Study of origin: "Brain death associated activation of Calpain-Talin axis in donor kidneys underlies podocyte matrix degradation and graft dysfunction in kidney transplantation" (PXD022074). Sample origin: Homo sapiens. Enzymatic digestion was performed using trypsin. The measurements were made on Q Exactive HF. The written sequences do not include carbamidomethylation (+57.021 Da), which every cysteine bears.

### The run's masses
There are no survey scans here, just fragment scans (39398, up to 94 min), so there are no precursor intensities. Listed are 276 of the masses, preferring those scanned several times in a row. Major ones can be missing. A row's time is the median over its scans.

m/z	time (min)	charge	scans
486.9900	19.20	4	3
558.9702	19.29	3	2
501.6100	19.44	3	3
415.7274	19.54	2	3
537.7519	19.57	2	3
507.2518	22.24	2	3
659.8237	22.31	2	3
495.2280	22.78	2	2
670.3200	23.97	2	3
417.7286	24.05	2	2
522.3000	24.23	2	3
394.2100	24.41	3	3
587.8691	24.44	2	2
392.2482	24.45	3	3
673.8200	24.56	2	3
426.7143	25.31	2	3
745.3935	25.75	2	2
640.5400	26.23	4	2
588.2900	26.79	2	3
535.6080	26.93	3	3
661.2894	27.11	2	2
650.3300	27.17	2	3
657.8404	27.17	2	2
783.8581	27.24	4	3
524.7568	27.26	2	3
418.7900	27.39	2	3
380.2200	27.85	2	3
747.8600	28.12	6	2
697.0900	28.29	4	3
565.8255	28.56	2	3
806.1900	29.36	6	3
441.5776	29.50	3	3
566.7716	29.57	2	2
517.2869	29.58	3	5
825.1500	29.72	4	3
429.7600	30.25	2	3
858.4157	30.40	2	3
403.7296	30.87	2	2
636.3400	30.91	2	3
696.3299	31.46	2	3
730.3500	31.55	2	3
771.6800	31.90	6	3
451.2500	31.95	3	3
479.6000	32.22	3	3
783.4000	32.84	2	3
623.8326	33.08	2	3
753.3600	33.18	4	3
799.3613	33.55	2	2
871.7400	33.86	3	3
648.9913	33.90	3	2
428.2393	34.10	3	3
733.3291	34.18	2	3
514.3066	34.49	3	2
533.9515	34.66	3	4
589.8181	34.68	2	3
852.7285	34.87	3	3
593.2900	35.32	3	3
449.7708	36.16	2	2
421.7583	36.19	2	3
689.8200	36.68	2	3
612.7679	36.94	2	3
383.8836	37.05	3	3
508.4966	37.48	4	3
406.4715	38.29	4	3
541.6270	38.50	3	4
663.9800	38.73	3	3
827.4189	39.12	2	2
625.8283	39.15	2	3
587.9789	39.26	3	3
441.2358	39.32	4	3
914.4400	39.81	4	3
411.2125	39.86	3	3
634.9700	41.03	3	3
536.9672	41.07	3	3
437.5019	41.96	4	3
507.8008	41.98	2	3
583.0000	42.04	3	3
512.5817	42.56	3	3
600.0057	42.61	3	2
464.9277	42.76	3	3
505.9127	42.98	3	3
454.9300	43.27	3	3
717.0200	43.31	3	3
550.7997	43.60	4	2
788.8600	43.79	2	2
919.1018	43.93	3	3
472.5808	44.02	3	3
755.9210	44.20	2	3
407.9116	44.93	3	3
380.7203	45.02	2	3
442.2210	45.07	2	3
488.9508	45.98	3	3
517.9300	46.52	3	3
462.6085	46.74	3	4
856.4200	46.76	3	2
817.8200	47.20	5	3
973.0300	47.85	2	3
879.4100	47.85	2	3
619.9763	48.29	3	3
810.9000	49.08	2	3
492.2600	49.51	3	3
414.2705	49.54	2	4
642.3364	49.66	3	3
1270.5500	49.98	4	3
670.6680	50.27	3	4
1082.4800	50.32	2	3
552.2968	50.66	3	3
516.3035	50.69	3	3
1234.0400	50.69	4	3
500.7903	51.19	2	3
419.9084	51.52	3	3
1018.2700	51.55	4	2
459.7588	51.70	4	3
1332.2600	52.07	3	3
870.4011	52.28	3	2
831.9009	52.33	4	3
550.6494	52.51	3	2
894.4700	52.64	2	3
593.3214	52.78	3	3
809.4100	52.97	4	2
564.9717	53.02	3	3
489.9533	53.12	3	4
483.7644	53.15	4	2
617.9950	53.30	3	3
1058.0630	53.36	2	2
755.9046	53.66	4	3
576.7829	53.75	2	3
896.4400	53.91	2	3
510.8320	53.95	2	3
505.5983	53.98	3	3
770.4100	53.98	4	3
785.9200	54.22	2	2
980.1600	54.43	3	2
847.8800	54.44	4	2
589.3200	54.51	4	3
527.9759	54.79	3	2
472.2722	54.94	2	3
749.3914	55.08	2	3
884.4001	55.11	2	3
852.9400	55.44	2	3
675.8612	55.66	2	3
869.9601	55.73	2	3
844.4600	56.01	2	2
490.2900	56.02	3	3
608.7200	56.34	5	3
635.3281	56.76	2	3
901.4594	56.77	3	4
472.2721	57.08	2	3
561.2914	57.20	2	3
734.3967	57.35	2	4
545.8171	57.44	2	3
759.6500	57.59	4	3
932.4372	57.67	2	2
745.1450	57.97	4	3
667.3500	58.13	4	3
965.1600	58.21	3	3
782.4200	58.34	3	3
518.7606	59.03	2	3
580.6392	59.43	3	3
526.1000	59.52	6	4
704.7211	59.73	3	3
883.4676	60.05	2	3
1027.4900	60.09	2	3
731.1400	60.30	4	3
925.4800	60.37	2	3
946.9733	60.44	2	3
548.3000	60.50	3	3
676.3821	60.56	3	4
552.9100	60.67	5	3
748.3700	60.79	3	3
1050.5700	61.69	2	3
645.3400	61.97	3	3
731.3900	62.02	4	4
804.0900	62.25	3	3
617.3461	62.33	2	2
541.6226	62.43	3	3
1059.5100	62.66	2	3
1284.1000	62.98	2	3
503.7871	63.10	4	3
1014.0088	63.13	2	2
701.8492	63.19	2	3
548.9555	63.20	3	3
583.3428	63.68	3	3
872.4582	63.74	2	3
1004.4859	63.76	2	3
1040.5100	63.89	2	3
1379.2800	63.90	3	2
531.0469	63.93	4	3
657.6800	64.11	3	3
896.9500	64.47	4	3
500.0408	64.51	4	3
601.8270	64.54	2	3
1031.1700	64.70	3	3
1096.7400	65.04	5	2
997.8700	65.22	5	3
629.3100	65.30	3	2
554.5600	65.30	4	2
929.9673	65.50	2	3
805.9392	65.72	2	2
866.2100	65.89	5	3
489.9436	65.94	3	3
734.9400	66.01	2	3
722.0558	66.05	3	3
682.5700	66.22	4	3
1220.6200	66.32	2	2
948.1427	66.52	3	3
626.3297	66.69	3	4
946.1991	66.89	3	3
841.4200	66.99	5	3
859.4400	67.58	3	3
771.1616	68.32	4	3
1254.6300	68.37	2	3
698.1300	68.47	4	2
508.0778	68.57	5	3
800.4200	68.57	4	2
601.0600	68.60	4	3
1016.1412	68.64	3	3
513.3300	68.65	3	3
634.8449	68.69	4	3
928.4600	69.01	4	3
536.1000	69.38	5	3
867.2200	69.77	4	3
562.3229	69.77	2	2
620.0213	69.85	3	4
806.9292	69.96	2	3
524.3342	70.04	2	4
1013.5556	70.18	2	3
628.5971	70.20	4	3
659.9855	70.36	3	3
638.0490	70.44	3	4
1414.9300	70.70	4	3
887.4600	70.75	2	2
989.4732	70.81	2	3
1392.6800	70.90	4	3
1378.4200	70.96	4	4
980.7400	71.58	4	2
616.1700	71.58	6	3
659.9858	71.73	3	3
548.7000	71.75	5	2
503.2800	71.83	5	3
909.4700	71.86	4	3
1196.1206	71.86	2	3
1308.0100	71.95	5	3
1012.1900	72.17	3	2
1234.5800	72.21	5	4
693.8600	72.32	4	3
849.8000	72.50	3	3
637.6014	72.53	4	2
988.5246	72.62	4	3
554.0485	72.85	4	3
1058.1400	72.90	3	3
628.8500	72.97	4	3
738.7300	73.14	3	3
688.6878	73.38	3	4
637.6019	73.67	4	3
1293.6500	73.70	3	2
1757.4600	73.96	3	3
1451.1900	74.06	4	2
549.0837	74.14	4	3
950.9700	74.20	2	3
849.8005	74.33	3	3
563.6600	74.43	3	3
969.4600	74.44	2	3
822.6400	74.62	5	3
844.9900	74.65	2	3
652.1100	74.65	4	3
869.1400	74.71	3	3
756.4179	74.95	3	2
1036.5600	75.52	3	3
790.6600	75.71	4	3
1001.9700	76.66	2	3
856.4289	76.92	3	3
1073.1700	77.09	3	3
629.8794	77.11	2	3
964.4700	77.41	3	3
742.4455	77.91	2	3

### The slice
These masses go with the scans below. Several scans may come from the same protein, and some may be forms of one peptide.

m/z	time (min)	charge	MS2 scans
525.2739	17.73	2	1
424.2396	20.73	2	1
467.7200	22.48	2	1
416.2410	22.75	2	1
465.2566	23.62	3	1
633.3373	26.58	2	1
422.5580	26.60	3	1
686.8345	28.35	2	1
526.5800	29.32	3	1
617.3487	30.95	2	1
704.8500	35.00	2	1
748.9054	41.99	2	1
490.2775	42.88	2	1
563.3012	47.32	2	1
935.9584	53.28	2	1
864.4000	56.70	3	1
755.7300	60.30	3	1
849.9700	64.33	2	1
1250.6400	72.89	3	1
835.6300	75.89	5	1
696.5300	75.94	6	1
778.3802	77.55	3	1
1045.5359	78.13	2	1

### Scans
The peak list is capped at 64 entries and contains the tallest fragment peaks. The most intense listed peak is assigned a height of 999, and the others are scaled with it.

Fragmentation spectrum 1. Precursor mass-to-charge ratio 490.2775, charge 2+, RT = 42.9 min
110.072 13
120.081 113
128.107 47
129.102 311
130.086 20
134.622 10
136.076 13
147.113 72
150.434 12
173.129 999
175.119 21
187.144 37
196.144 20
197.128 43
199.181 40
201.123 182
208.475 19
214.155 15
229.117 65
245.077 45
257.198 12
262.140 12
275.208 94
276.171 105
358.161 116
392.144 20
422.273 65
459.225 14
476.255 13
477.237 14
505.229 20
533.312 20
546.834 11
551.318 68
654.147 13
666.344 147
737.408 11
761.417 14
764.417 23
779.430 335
Potential peptides:
* SILDEFKK (confident, 99%)
Labelled peaks: a2 at 173.129, y6 at 779.430, y1-H2O at 129.102, b2 at 201.123, y5 at 666.344, internal LDE at 358.161, immonium F at 120.081, internal FK at 276.171, y2 at 275.208, y1 at 147.113, y4 at 551.318, y3 at 422.273, internal LD at 229.117, internal DE at 245.077, y1-NH3 at 130.086, y4-H2O at 533.312, internal DEF at 392.144, internal LDEF at 505.229, y6-H2O at 761.417, y2-H2O at 257.198

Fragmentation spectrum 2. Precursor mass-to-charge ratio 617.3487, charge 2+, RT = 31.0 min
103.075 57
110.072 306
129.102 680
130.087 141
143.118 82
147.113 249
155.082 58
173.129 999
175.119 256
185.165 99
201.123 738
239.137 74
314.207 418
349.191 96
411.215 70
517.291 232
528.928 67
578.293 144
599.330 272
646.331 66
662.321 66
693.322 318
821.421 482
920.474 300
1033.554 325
Potential peptides:
* SILVKDTQAMK (confident, 99%)
Labelled peaks: a2 at 173.129, b2 at 201.123, y1-H2O at 129.102, y7 at 821.421, b3 at 314.207, y9 at 1033.554, y6 at 693.322, y8 at 920.474, y1 at 147.113, y9^2 at 517.291, y5 at 578.293, y1-NH3 at 130.087, y3 at 349.191, y7^2 at 411.215

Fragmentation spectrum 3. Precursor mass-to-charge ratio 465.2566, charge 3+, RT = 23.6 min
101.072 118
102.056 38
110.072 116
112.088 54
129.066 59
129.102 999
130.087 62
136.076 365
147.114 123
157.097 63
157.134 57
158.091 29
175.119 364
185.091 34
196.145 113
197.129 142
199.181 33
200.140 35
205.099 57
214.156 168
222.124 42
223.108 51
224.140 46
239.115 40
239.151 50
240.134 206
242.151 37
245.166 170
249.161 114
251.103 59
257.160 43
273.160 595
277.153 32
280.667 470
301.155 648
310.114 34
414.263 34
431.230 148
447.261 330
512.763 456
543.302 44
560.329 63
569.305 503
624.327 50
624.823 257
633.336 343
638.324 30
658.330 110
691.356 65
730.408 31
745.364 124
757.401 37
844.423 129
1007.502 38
Potential peptides:
* KQIYSVDQTRR (confident, 99%)
Labelled peaks: y9^2 at 569.305, y4^2 at 280.667, y8^2 at 512.763, immonium Y at 136.076, y1 at 175.119, y10^2 at 633.336, y10-NH3^2 at 624.823, b2-NH3 at 240.134, internal QI-CO at 214.156, y7^2 at 431.230, y7-NH3 at 844.423, immonium Q at 101.072, internal IY-CO at 249.161, y5-NH3 at 658.330, y4 at 560.329, internal YS at 251.103, immonium R-NH3 at 112.088, internal YS-CO at 223.108, b2-H2O at 239.151, y10-H2O^2 at 624.327, y4-NH3 at 543.302, b2 at 257.160, y8-NH3 at 1007.502, internal QI at 242.151, y6-NH3 at 757.401, y3-H2O at 414.263, internal IY at 277.153, y1-NH3 at 158.091

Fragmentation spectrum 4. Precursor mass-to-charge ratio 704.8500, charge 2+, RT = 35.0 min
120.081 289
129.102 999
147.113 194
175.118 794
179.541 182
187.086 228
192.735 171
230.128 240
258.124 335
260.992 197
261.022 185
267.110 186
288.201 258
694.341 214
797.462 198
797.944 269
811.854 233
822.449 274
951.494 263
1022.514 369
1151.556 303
Potential peptides:
* AWEAEKYNEIR (confident, 99%)
Labelled peaks: y1 at 175.118, y8 at 1022.514, b2 at 258.124, y9 at 1151.556, y6 at 822.449, y7 at 951.494, y2 at 288.201, a2 at 230.128, y5 at 694.341

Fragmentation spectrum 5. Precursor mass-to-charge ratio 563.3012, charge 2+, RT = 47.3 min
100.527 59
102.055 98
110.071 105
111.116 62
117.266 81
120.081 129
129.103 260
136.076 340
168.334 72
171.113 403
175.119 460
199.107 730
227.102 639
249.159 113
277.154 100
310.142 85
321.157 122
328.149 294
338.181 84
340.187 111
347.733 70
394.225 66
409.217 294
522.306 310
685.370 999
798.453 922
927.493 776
Potential peptides:
* TPEIYLAYR (confident, 99%)
Labelled peaks: y5 at 685.370, y6 at 798.453, y7 at 927.493, b2 at 199.107, internal PE at 227.102, y1 at 175.119, a2 at 171.113, immonium Y at 136.076, y4 at 522.306, b3 at 328.149, y3 at 409.217, y2-NH3 at 321.157, internal IY-CO at 249.159, internal PEI at 340.187, internal IY at 277.154, immonium E at 102.055, b3-H2O at 310.142, y2 at 338.181

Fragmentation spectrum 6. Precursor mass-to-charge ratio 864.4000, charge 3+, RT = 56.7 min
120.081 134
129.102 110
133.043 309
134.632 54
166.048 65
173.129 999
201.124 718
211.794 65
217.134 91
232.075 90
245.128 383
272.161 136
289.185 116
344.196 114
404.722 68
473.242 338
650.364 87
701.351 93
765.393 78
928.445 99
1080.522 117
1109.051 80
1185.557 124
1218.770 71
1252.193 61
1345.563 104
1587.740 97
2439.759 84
Potential peptides:
* SIACPFVEVEICGAEYDNNKFK picked at isotope +1 (fairly confident, 90%)
Labelled peaks: a2 at 173.129, b2 at 201.124, internal PF at 245.128, internal PFVE at 473.242, immonium C(cam) at 133.043, b3 at 272.161, immonium F at 120.081, y10 at 1185.557, internal PFV at 344.196, y1-H2O at 129.102, y7 at 928.445, internal PFVEVE at 701.351, internal PF-CO at 217.134, internal AC at 232.075, y5 at 650.364, y6 at 765.393

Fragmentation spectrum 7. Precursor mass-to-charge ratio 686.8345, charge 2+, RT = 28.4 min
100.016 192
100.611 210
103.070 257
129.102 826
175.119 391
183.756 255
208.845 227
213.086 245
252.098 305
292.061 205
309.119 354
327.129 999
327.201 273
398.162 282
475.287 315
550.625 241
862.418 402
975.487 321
Potential peptides:
* [Delta:H(2)C(2)]-EGGGAIEEEAKEK (doubtful, 35%)
Labelled peaks: b4 at 327.129, y1-H2O at 129.102, y7 at 862.418, b4-H2O at 309.119, y8 at 975.487, y4 at 475.287, b3-H2O at 252.098, b5 at 398.162, b2 at 213.086

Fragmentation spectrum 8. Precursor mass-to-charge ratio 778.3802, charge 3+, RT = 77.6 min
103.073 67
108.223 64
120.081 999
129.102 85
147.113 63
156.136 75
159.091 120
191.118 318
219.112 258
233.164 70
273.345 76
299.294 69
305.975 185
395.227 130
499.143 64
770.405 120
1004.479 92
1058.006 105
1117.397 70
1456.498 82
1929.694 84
Potential peptides:
* FATGVERQDWMELFIDTFK (fairly confident, 90%)
Labelled peaks: immonium F at 120.081, a2 at 191.118, b2 at 219.112, y3 at 395.227, immonium W at 159.091, y6 at 770.405, y17^2 at 1058.006, b9 at 1004.479, y1-H2O at 129.102, y1 at 147.113

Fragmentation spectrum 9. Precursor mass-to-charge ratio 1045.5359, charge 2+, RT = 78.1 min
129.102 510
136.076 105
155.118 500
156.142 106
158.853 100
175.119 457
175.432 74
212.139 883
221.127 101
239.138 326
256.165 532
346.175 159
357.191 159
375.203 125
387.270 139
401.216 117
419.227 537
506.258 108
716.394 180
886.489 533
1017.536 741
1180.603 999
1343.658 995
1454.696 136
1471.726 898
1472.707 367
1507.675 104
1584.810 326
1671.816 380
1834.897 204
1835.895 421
Potential peptides:
* [Delta:H(2)C(2)]-TKYSLQYYMGLAEELVR (leaning, 75%)
Labelled peaks: y10 at 1180.603, y11 at 1343.658, y12 at 1471.726, y9 at 1017.536, b3 at 419.227, y8 at 886.489, b2 at 256.165, y1 at 175.119, y15 iso1 at 1835.895, y14 at 1671.816, b2-NH3 at 239.138, y13 at 1584.810, y15 at 1834.897, y6 at 716.394, y3 at 387.270, y12-NH3 at 1454.696, b3-H2O at 401.216, b4 at 506.258, immonium Y at 136.076

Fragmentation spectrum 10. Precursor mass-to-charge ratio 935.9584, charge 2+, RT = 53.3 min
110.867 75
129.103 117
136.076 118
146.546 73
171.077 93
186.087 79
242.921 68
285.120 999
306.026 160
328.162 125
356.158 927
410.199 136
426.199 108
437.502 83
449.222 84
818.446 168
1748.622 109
Potential peptides:
* [Acetyl]-GANAVGYTNYPDNVVFK (tentative, 40%)
Labelled peaks: b3 at 285.120, b4 at 356.158, y7 at 818.446, a4 at 328.162, immonium Y at 136.076, y1-H2O at 129.103, internal PDNV at 426.199, b2 at 171.077, internal AN at 186.087

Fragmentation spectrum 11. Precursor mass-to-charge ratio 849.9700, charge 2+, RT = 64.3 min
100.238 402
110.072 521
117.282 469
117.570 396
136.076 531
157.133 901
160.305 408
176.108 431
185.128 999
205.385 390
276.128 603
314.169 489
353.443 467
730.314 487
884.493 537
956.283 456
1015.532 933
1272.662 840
Potential peptides:
* ALELGTVMTVFSFRK (fairly confident, 90%)
Labelled peaks: b2 at 185.128, b10 at 1015.532, a2 at 157.133, y11 at 1272.662, y7 at 884.493, b3 at 314.169

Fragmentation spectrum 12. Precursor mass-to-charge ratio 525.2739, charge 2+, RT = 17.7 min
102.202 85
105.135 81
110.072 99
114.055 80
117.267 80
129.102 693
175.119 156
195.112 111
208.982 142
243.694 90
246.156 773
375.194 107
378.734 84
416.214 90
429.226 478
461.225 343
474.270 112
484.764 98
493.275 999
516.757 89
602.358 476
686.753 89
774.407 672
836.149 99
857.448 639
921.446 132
Potential peptides:
* KM[Oxidation]GDKVEAR (confident, 99%)
Labelled peaks: p-CH4SO^2 at 493.275, y2 at 246.156, y7 at 774.407, y8-CH4SO at 857.448, y8-CH4SO^2 at 429.226, y5 at 602.358, y8^2 at 461.225, y1 at 175.119, y8 at 921.446, y4 at 474.270, y3 at 375.194, p-NH3^2 at 516.757

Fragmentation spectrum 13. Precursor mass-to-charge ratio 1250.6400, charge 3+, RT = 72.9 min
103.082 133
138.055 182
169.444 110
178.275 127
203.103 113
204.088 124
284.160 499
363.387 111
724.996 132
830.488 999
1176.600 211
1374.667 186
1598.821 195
Potential peptides:
* TTVVNDN[Deamidated]GLSPIWAPTQEKVTFEIYDPNLAFLR (tentative, 45%)
* TTVVNDNGLSPIWAPTQEKVTFEIYDPNLAFLR picked at isotope +1 (doubtful, 5%)
* TTVVN[Deamidated]DNGLSPIWAPTQEKVTFEIYDPNLAFLR (doubtful, 5%)
Labelled peaks (top candidate): y7 at 830.488, b3-H2O at 284.160, y20^2 at 1176.600, y13 at 1598.821, b2 at 203.103

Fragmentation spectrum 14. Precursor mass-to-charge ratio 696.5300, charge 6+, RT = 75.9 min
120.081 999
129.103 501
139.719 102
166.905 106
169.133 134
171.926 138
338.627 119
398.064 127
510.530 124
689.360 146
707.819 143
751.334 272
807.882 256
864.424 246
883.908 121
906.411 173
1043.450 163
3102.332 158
Potential peptides:
* IKFDDVVQAIKDHAFVTSSFPVILSIEEHCSVEQQR picked at isotope +2 (tentative, 55%)
Labelled peaks: immonium F at 120.081, y12^2 at 751.334, y13^2 at 807.882, y14^2 at 864.424, y7 at 906.411, y8 at 1043.450, y11^2 at 707.819

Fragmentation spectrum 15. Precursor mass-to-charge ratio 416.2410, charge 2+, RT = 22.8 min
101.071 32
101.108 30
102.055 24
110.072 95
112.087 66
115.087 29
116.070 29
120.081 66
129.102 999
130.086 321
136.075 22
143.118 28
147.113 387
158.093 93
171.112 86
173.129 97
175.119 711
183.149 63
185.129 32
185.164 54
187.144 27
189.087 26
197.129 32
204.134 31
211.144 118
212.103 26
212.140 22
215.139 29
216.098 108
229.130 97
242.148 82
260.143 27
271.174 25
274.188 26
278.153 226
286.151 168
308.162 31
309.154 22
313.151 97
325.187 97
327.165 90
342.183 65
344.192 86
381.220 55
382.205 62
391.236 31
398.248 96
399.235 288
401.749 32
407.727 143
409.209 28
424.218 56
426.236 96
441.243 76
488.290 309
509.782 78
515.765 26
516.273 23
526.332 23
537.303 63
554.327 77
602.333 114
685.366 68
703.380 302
Potential peptides:
* KTNPLMK (confident, 99%)
Labelled peaks: y1-H2O at 129.102, y1 at 147.113, y1-NH3 at 130.086, y4 at 488.290, y6 at 703.380, y2 at 278.153, p-NH3^2 at 407.727, y5 at 602.333, internal NPL at 325.187, internal TNP at 313.151, internal TNPL at 426.236, b3-NH3 at 327.165, b3 at 344.192, b5 at 554.327, b4 at 441.243, b6 at 685.366, internal PLM at 342.183, b5-NH3 at 537.303, b4-NH3 at 424.218, y3 at 391.236, a1 at 101.108, y2-H2O at 260.143, a5 at 526.332, b2-H2O at 212.140

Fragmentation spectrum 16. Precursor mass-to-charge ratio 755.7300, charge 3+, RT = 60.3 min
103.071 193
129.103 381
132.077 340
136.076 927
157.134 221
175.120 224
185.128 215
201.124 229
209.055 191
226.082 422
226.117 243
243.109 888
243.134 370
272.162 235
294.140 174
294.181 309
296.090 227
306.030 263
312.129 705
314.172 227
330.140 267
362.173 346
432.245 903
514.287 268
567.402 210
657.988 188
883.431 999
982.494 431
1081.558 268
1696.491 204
Potential peptides:
* NQSIAIELSDLVVYCKPTSK (fairly confident, 90%)
Labelled peaks: y7 at 883.431, immonium Y at 136.076, y4 at 432.245, b2 at 243.109, b3-H2O at 312.129, y8 at 982.494, b2-NH3 at 226.082, y1-H2O at 129.103, internal IE at 243.134, y9 at 1081.558, b3 at 330.140, y5-NH3^2 at 272.162, internal SI at 201.124, internal AIE at 314.172, internal IA-CO at 157.134, internal IA at 185.128

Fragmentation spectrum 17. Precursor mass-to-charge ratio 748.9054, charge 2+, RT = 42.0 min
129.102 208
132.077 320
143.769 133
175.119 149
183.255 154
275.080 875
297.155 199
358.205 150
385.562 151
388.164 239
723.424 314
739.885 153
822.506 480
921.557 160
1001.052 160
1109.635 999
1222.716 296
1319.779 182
Potential peptides:
* NCISTVVHQGLIR (confident, 99%)
Labelled peaks: y10 at 1109.635, b2 at 275.080, y6 at 723.424, y11 at 1222.716, b3 at 388.164, y8 at 921.557, y1 at 175.119

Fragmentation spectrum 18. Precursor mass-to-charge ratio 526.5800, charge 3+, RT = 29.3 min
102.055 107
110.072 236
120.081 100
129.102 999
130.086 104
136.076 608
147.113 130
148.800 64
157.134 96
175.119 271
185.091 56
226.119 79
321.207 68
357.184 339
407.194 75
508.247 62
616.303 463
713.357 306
Potential peptides:
* TEKYDPMPPESQR (fairly confident, 90%)
Labelled peaks: immonium Y at 136.076, y5 at 616.303, y6^2 at 357.184, y6 at 713.357, y1 at 175.119, immonium E at 102.055, internal KYD at 407.194

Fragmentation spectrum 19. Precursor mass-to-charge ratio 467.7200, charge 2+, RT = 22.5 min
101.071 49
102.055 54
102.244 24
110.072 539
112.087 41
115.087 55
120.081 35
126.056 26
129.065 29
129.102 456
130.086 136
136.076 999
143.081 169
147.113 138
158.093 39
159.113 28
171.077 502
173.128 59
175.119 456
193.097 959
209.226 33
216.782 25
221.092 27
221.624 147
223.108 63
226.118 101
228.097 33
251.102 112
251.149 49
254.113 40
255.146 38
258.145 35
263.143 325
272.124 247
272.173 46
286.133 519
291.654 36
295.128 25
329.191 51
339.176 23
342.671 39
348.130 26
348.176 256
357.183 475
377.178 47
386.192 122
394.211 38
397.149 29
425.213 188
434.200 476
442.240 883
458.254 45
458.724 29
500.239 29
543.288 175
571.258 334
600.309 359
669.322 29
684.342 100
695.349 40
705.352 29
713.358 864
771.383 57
Potential peptides:
* YSLHGSDR (fairly confident, 90%)
Labelled peaks: immonium Y at 136.076, immonium H at 110.072, y5^2 at 286.133, y4 at 434.200, y1 at 175.119, y5 at 571.258, y7^2 at 386.192, b2 at 251.102, y6 at 684.342, a2 at 223.108, y3 at 377.178, immonium R-NH3 at 112.087, y6^2 at 342.671, y1-NH3 at 158.093, internal HGSD at 397.149

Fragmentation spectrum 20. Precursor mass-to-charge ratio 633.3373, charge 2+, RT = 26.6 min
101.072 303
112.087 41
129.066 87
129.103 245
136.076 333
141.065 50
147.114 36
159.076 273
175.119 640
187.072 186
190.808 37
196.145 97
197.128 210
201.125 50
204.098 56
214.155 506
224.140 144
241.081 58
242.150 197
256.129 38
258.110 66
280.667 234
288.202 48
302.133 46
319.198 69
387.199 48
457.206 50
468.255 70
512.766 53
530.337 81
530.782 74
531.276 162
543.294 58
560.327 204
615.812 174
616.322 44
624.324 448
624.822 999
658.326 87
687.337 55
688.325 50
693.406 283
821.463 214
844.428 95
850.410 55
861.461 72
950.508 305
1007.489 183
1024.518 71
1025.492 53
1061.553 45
Relative to scan 3, this peptide measures about 128.09 Da lighter. The peaks in common include scan 3's y1, y4 and y8^2.
Potential peptides:
* QIYSVDQTRR (fairly confident, 90%)
Labelled peaks: p-NH3^2 at 624.822, y1 at 175.119, a2 at 214.155, p-H2O^2 at 624.324, immonium Y at 136.076, a1 at 101.072, y4 at 560.327, b2 at 242.150, y8-NH3 at 1007.489, b2-H2O at 224.140, y7-NH3 at 844.428, y5-NH3 at 658.326, y7 at 861.461, y8 at 1024.518, y4-NH3 at 543.294, y8^2 at 512.766, b6-H2O at 688.325, b3-H2O at 387.199, internal SVD at 302.133, immonium R-NH3 at 112.087

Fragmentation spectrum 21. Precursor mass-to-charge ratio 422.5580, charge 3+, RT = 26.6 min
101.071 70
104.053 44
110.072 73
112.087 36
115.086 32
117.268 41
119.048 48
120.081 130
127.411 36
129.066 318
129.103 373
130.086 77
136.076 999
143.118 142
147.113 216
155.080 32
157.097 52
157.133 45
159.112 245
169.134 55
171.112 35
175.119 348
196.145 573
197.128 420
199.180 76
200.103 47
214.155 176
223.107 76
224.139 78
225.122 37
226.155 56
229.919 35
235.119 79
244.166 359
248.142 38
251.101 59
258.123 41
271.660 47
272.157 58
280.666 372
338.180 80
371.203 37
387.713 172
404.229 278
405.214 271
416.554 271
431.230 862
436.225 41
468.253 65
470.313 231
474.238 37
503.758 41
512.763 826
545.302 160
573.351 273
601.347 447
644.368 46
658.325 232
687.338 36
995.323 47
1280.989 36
Against scan 3, this peptide measures about 128.10 Da lighter. The peaks in common include that scan's y1, y4^2, y7^2 and y8^2.
Potential peptides:
* QIYSVDQTRR (confident, 99%)
Labelled peaks: immonium Y at 136.076, y7^2 at 431.230, y8^2 at 512.763, y4^2 at 280.666, y1 at 175.119, b3 at 405.214, p-H2O^3 at 416.554, y5-NH3 at 658.325, a2 at 214.155, y6^2 at 387.713, y5^2 at 338.180, b2-H2O at 224.139, internal YS-CO at 223.107, a1 at 101.071, internal YS at 251.101, y4-NH3^2 at 272.157, y4-H2O^2 at 271.660, y8-H2O^2 at 503.758, b4-H2O at 474.238, b2-NH3 at 225.122, immonium R-NH3 at 112.087

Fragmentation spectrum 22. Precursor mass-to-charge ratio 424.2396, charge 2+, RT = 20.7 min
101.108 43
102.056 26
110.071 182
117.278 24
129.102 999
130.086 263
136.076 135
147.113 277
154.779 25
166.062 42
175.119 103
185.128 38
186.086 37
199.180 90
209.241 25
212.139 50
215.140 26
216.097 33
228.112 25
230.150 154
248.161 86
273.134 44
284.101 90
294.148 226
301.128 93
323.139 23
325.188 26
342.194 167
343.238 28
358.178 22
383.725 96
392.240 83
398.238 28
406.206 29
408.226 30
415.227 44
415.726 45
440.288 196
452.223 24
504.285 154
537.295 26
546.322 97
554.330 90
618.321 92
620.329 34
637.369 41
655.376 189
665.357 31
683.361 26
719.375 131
Compared with scan 15, the neutral mass is about 16.00 Da heavier. Shared peaks include scan 15's b5 and y1. Moved by the same mass: scan 15's y2 to 294.148, y4 to 504.285, y6 to 719.375.
Potential peptides:
* KTNPLM[Oxidation]K (confident, 99%)
Labelled peaks: y1-H2O at 129.102, y1 at 147.113, y1-NH3 at 130.086, y2 at 294.148, y4-CH4SO at 440.288, y6-CH4SO at 655.376, b2 at 230.150, y4 at 504.285, y6 at 719.375, b5 at 554.330, p-CH4SO^2 at 392.240, b2-H2O at 212.139, p-NH3^2 at 415.726, a1 at 101.108, b6-CH4SO at 637.369, internal NPL at 325.188, b6-H2O at 683.361, internal PLM[Oxidation] at 358.178

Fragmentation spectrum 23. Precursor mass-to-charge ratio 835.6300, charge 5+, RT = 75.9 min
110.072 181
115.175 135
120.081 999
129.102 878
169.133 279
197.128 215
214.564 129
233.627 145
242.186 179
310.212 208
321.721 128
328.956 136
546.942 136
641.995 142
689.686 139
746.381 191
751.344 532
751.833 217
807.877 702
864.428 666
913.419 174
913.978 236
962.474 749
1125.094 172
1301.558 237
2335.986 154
Potential peptides:
* IKFDDVVQAIKDHAFVTSSFPVILSIEEHCSVEQQR picked at isotope +2 (tentative, 60%)
Labelled peaks: immonium F at 120.081, y16^2 at 962.474, y13^2 at 807.877, y14^2 at 864.428, y12^2 at 751.344, internal PV-CO at 169.133, y10 at 1301.558, b16^2 at 913.978, internal PV at 197.128, internal PVI at 310.212, y6 at 746.381, immonium H at 110.072, b2 at 242.186, b20^2 at 1125.094, y16^3 at 641.995

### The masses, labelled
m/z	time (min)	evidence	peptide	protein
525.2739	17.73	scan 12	KM[Oxidation]GDKVEAR	PC
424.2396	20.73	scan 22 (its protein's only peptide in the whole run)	KTNPLM[Oxidation]K	MT-CYB (rests on one peptide)
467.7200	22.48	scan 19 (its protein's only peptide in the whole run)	YSLHGSDR	JAK1 (rests on one peptide)
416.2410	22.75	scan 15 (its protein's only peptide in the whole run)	KTNPLMK	MT-CYB (rests on one peptide)
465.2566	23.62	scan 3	KQIYSVDQTRR	PLCG2
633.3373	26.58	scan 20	QIYSVDQTRR	PLCG2
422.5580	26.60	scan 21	QIYSVDQTRR	PLCG2
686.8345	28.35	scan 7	[Delta:H(2)C(2)]-EGGGAIEEEAKEK (only a guess)	SMARCC2, if the peptide is right
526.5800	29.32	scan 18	TEKYDPMPPESQR	PLCG2
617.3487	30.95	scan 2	SILVKDTQAMK	PC
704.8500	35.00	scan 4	AWEAEKYNEIR	PDE4DIP (or a close relative)
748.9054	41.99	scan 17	NCISTVVHQGLIR	PRKDC
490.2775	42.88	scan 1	SILDEFKK	PLCG2
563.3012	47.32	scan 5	TPEIYLAYR	SMARCC2 (or a close relative)
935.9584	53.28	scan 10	[Acetyl]-GANAVGYTNYPDNVVFK (only a guess)	PC, if the peptide is right
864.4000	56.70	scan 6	SIACPFVEVEICGAEYDNNKFK picked at isotope +1	PLCG2
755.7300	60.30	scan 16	NQSIAIELSDLVVYCKPTSK	PLCG2
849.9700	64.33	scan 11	ALELGTVMTVFSFRK	PLCG2
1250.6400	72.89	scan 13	TTVVNDN[Deamidated]GLSPIWAPTQEKVTFEIYDPNLAFLR (only a guess)	PLCG2, if the peptide is right
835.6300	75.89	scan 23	IKFDDVVQAIKDHAFVTSSFPVILSIEEHCSVEQQR picked at isotope +2 (uncertain)	PLCG2, if the peptide is right
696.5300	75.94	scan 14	IKFDDVVQAIKDHAFVTSSFPVILSIEEHCSVEQQR picked at isotope +2 (uncertain)	PLCG2, if the peptide is right
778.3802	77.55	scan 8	FATGVERQDWMELFIDTFK	COL6A2
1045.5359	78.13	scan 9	[Delta:H(2)C(2)]-TKYSLQYYMGLAEELVR (uncertain)	PC, if the peptide is right

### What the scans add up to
- Scans 1, 3, 6, 11, 16, 18, 20 and 21: 7 peptides of 1-phosphatidylinositol 4,5-bisphosphate phosphodiesterase gamma-2 (PLCG2, P16885). These scans cover residues 21-35, 148-158, 216-223, 923-942, 1045-1057 and 1079-1100 of its 1265 residues. Scans 13, 14 and 23 may belong here too.
- Scans 2 and 12: 2 peptides of Pyruvate carboxylase, mitochondrial (PC, P11498). These scans cover residues 148-156 and 1086-1096 of its 1178 residues. Scans 9 and 10 may belong here too.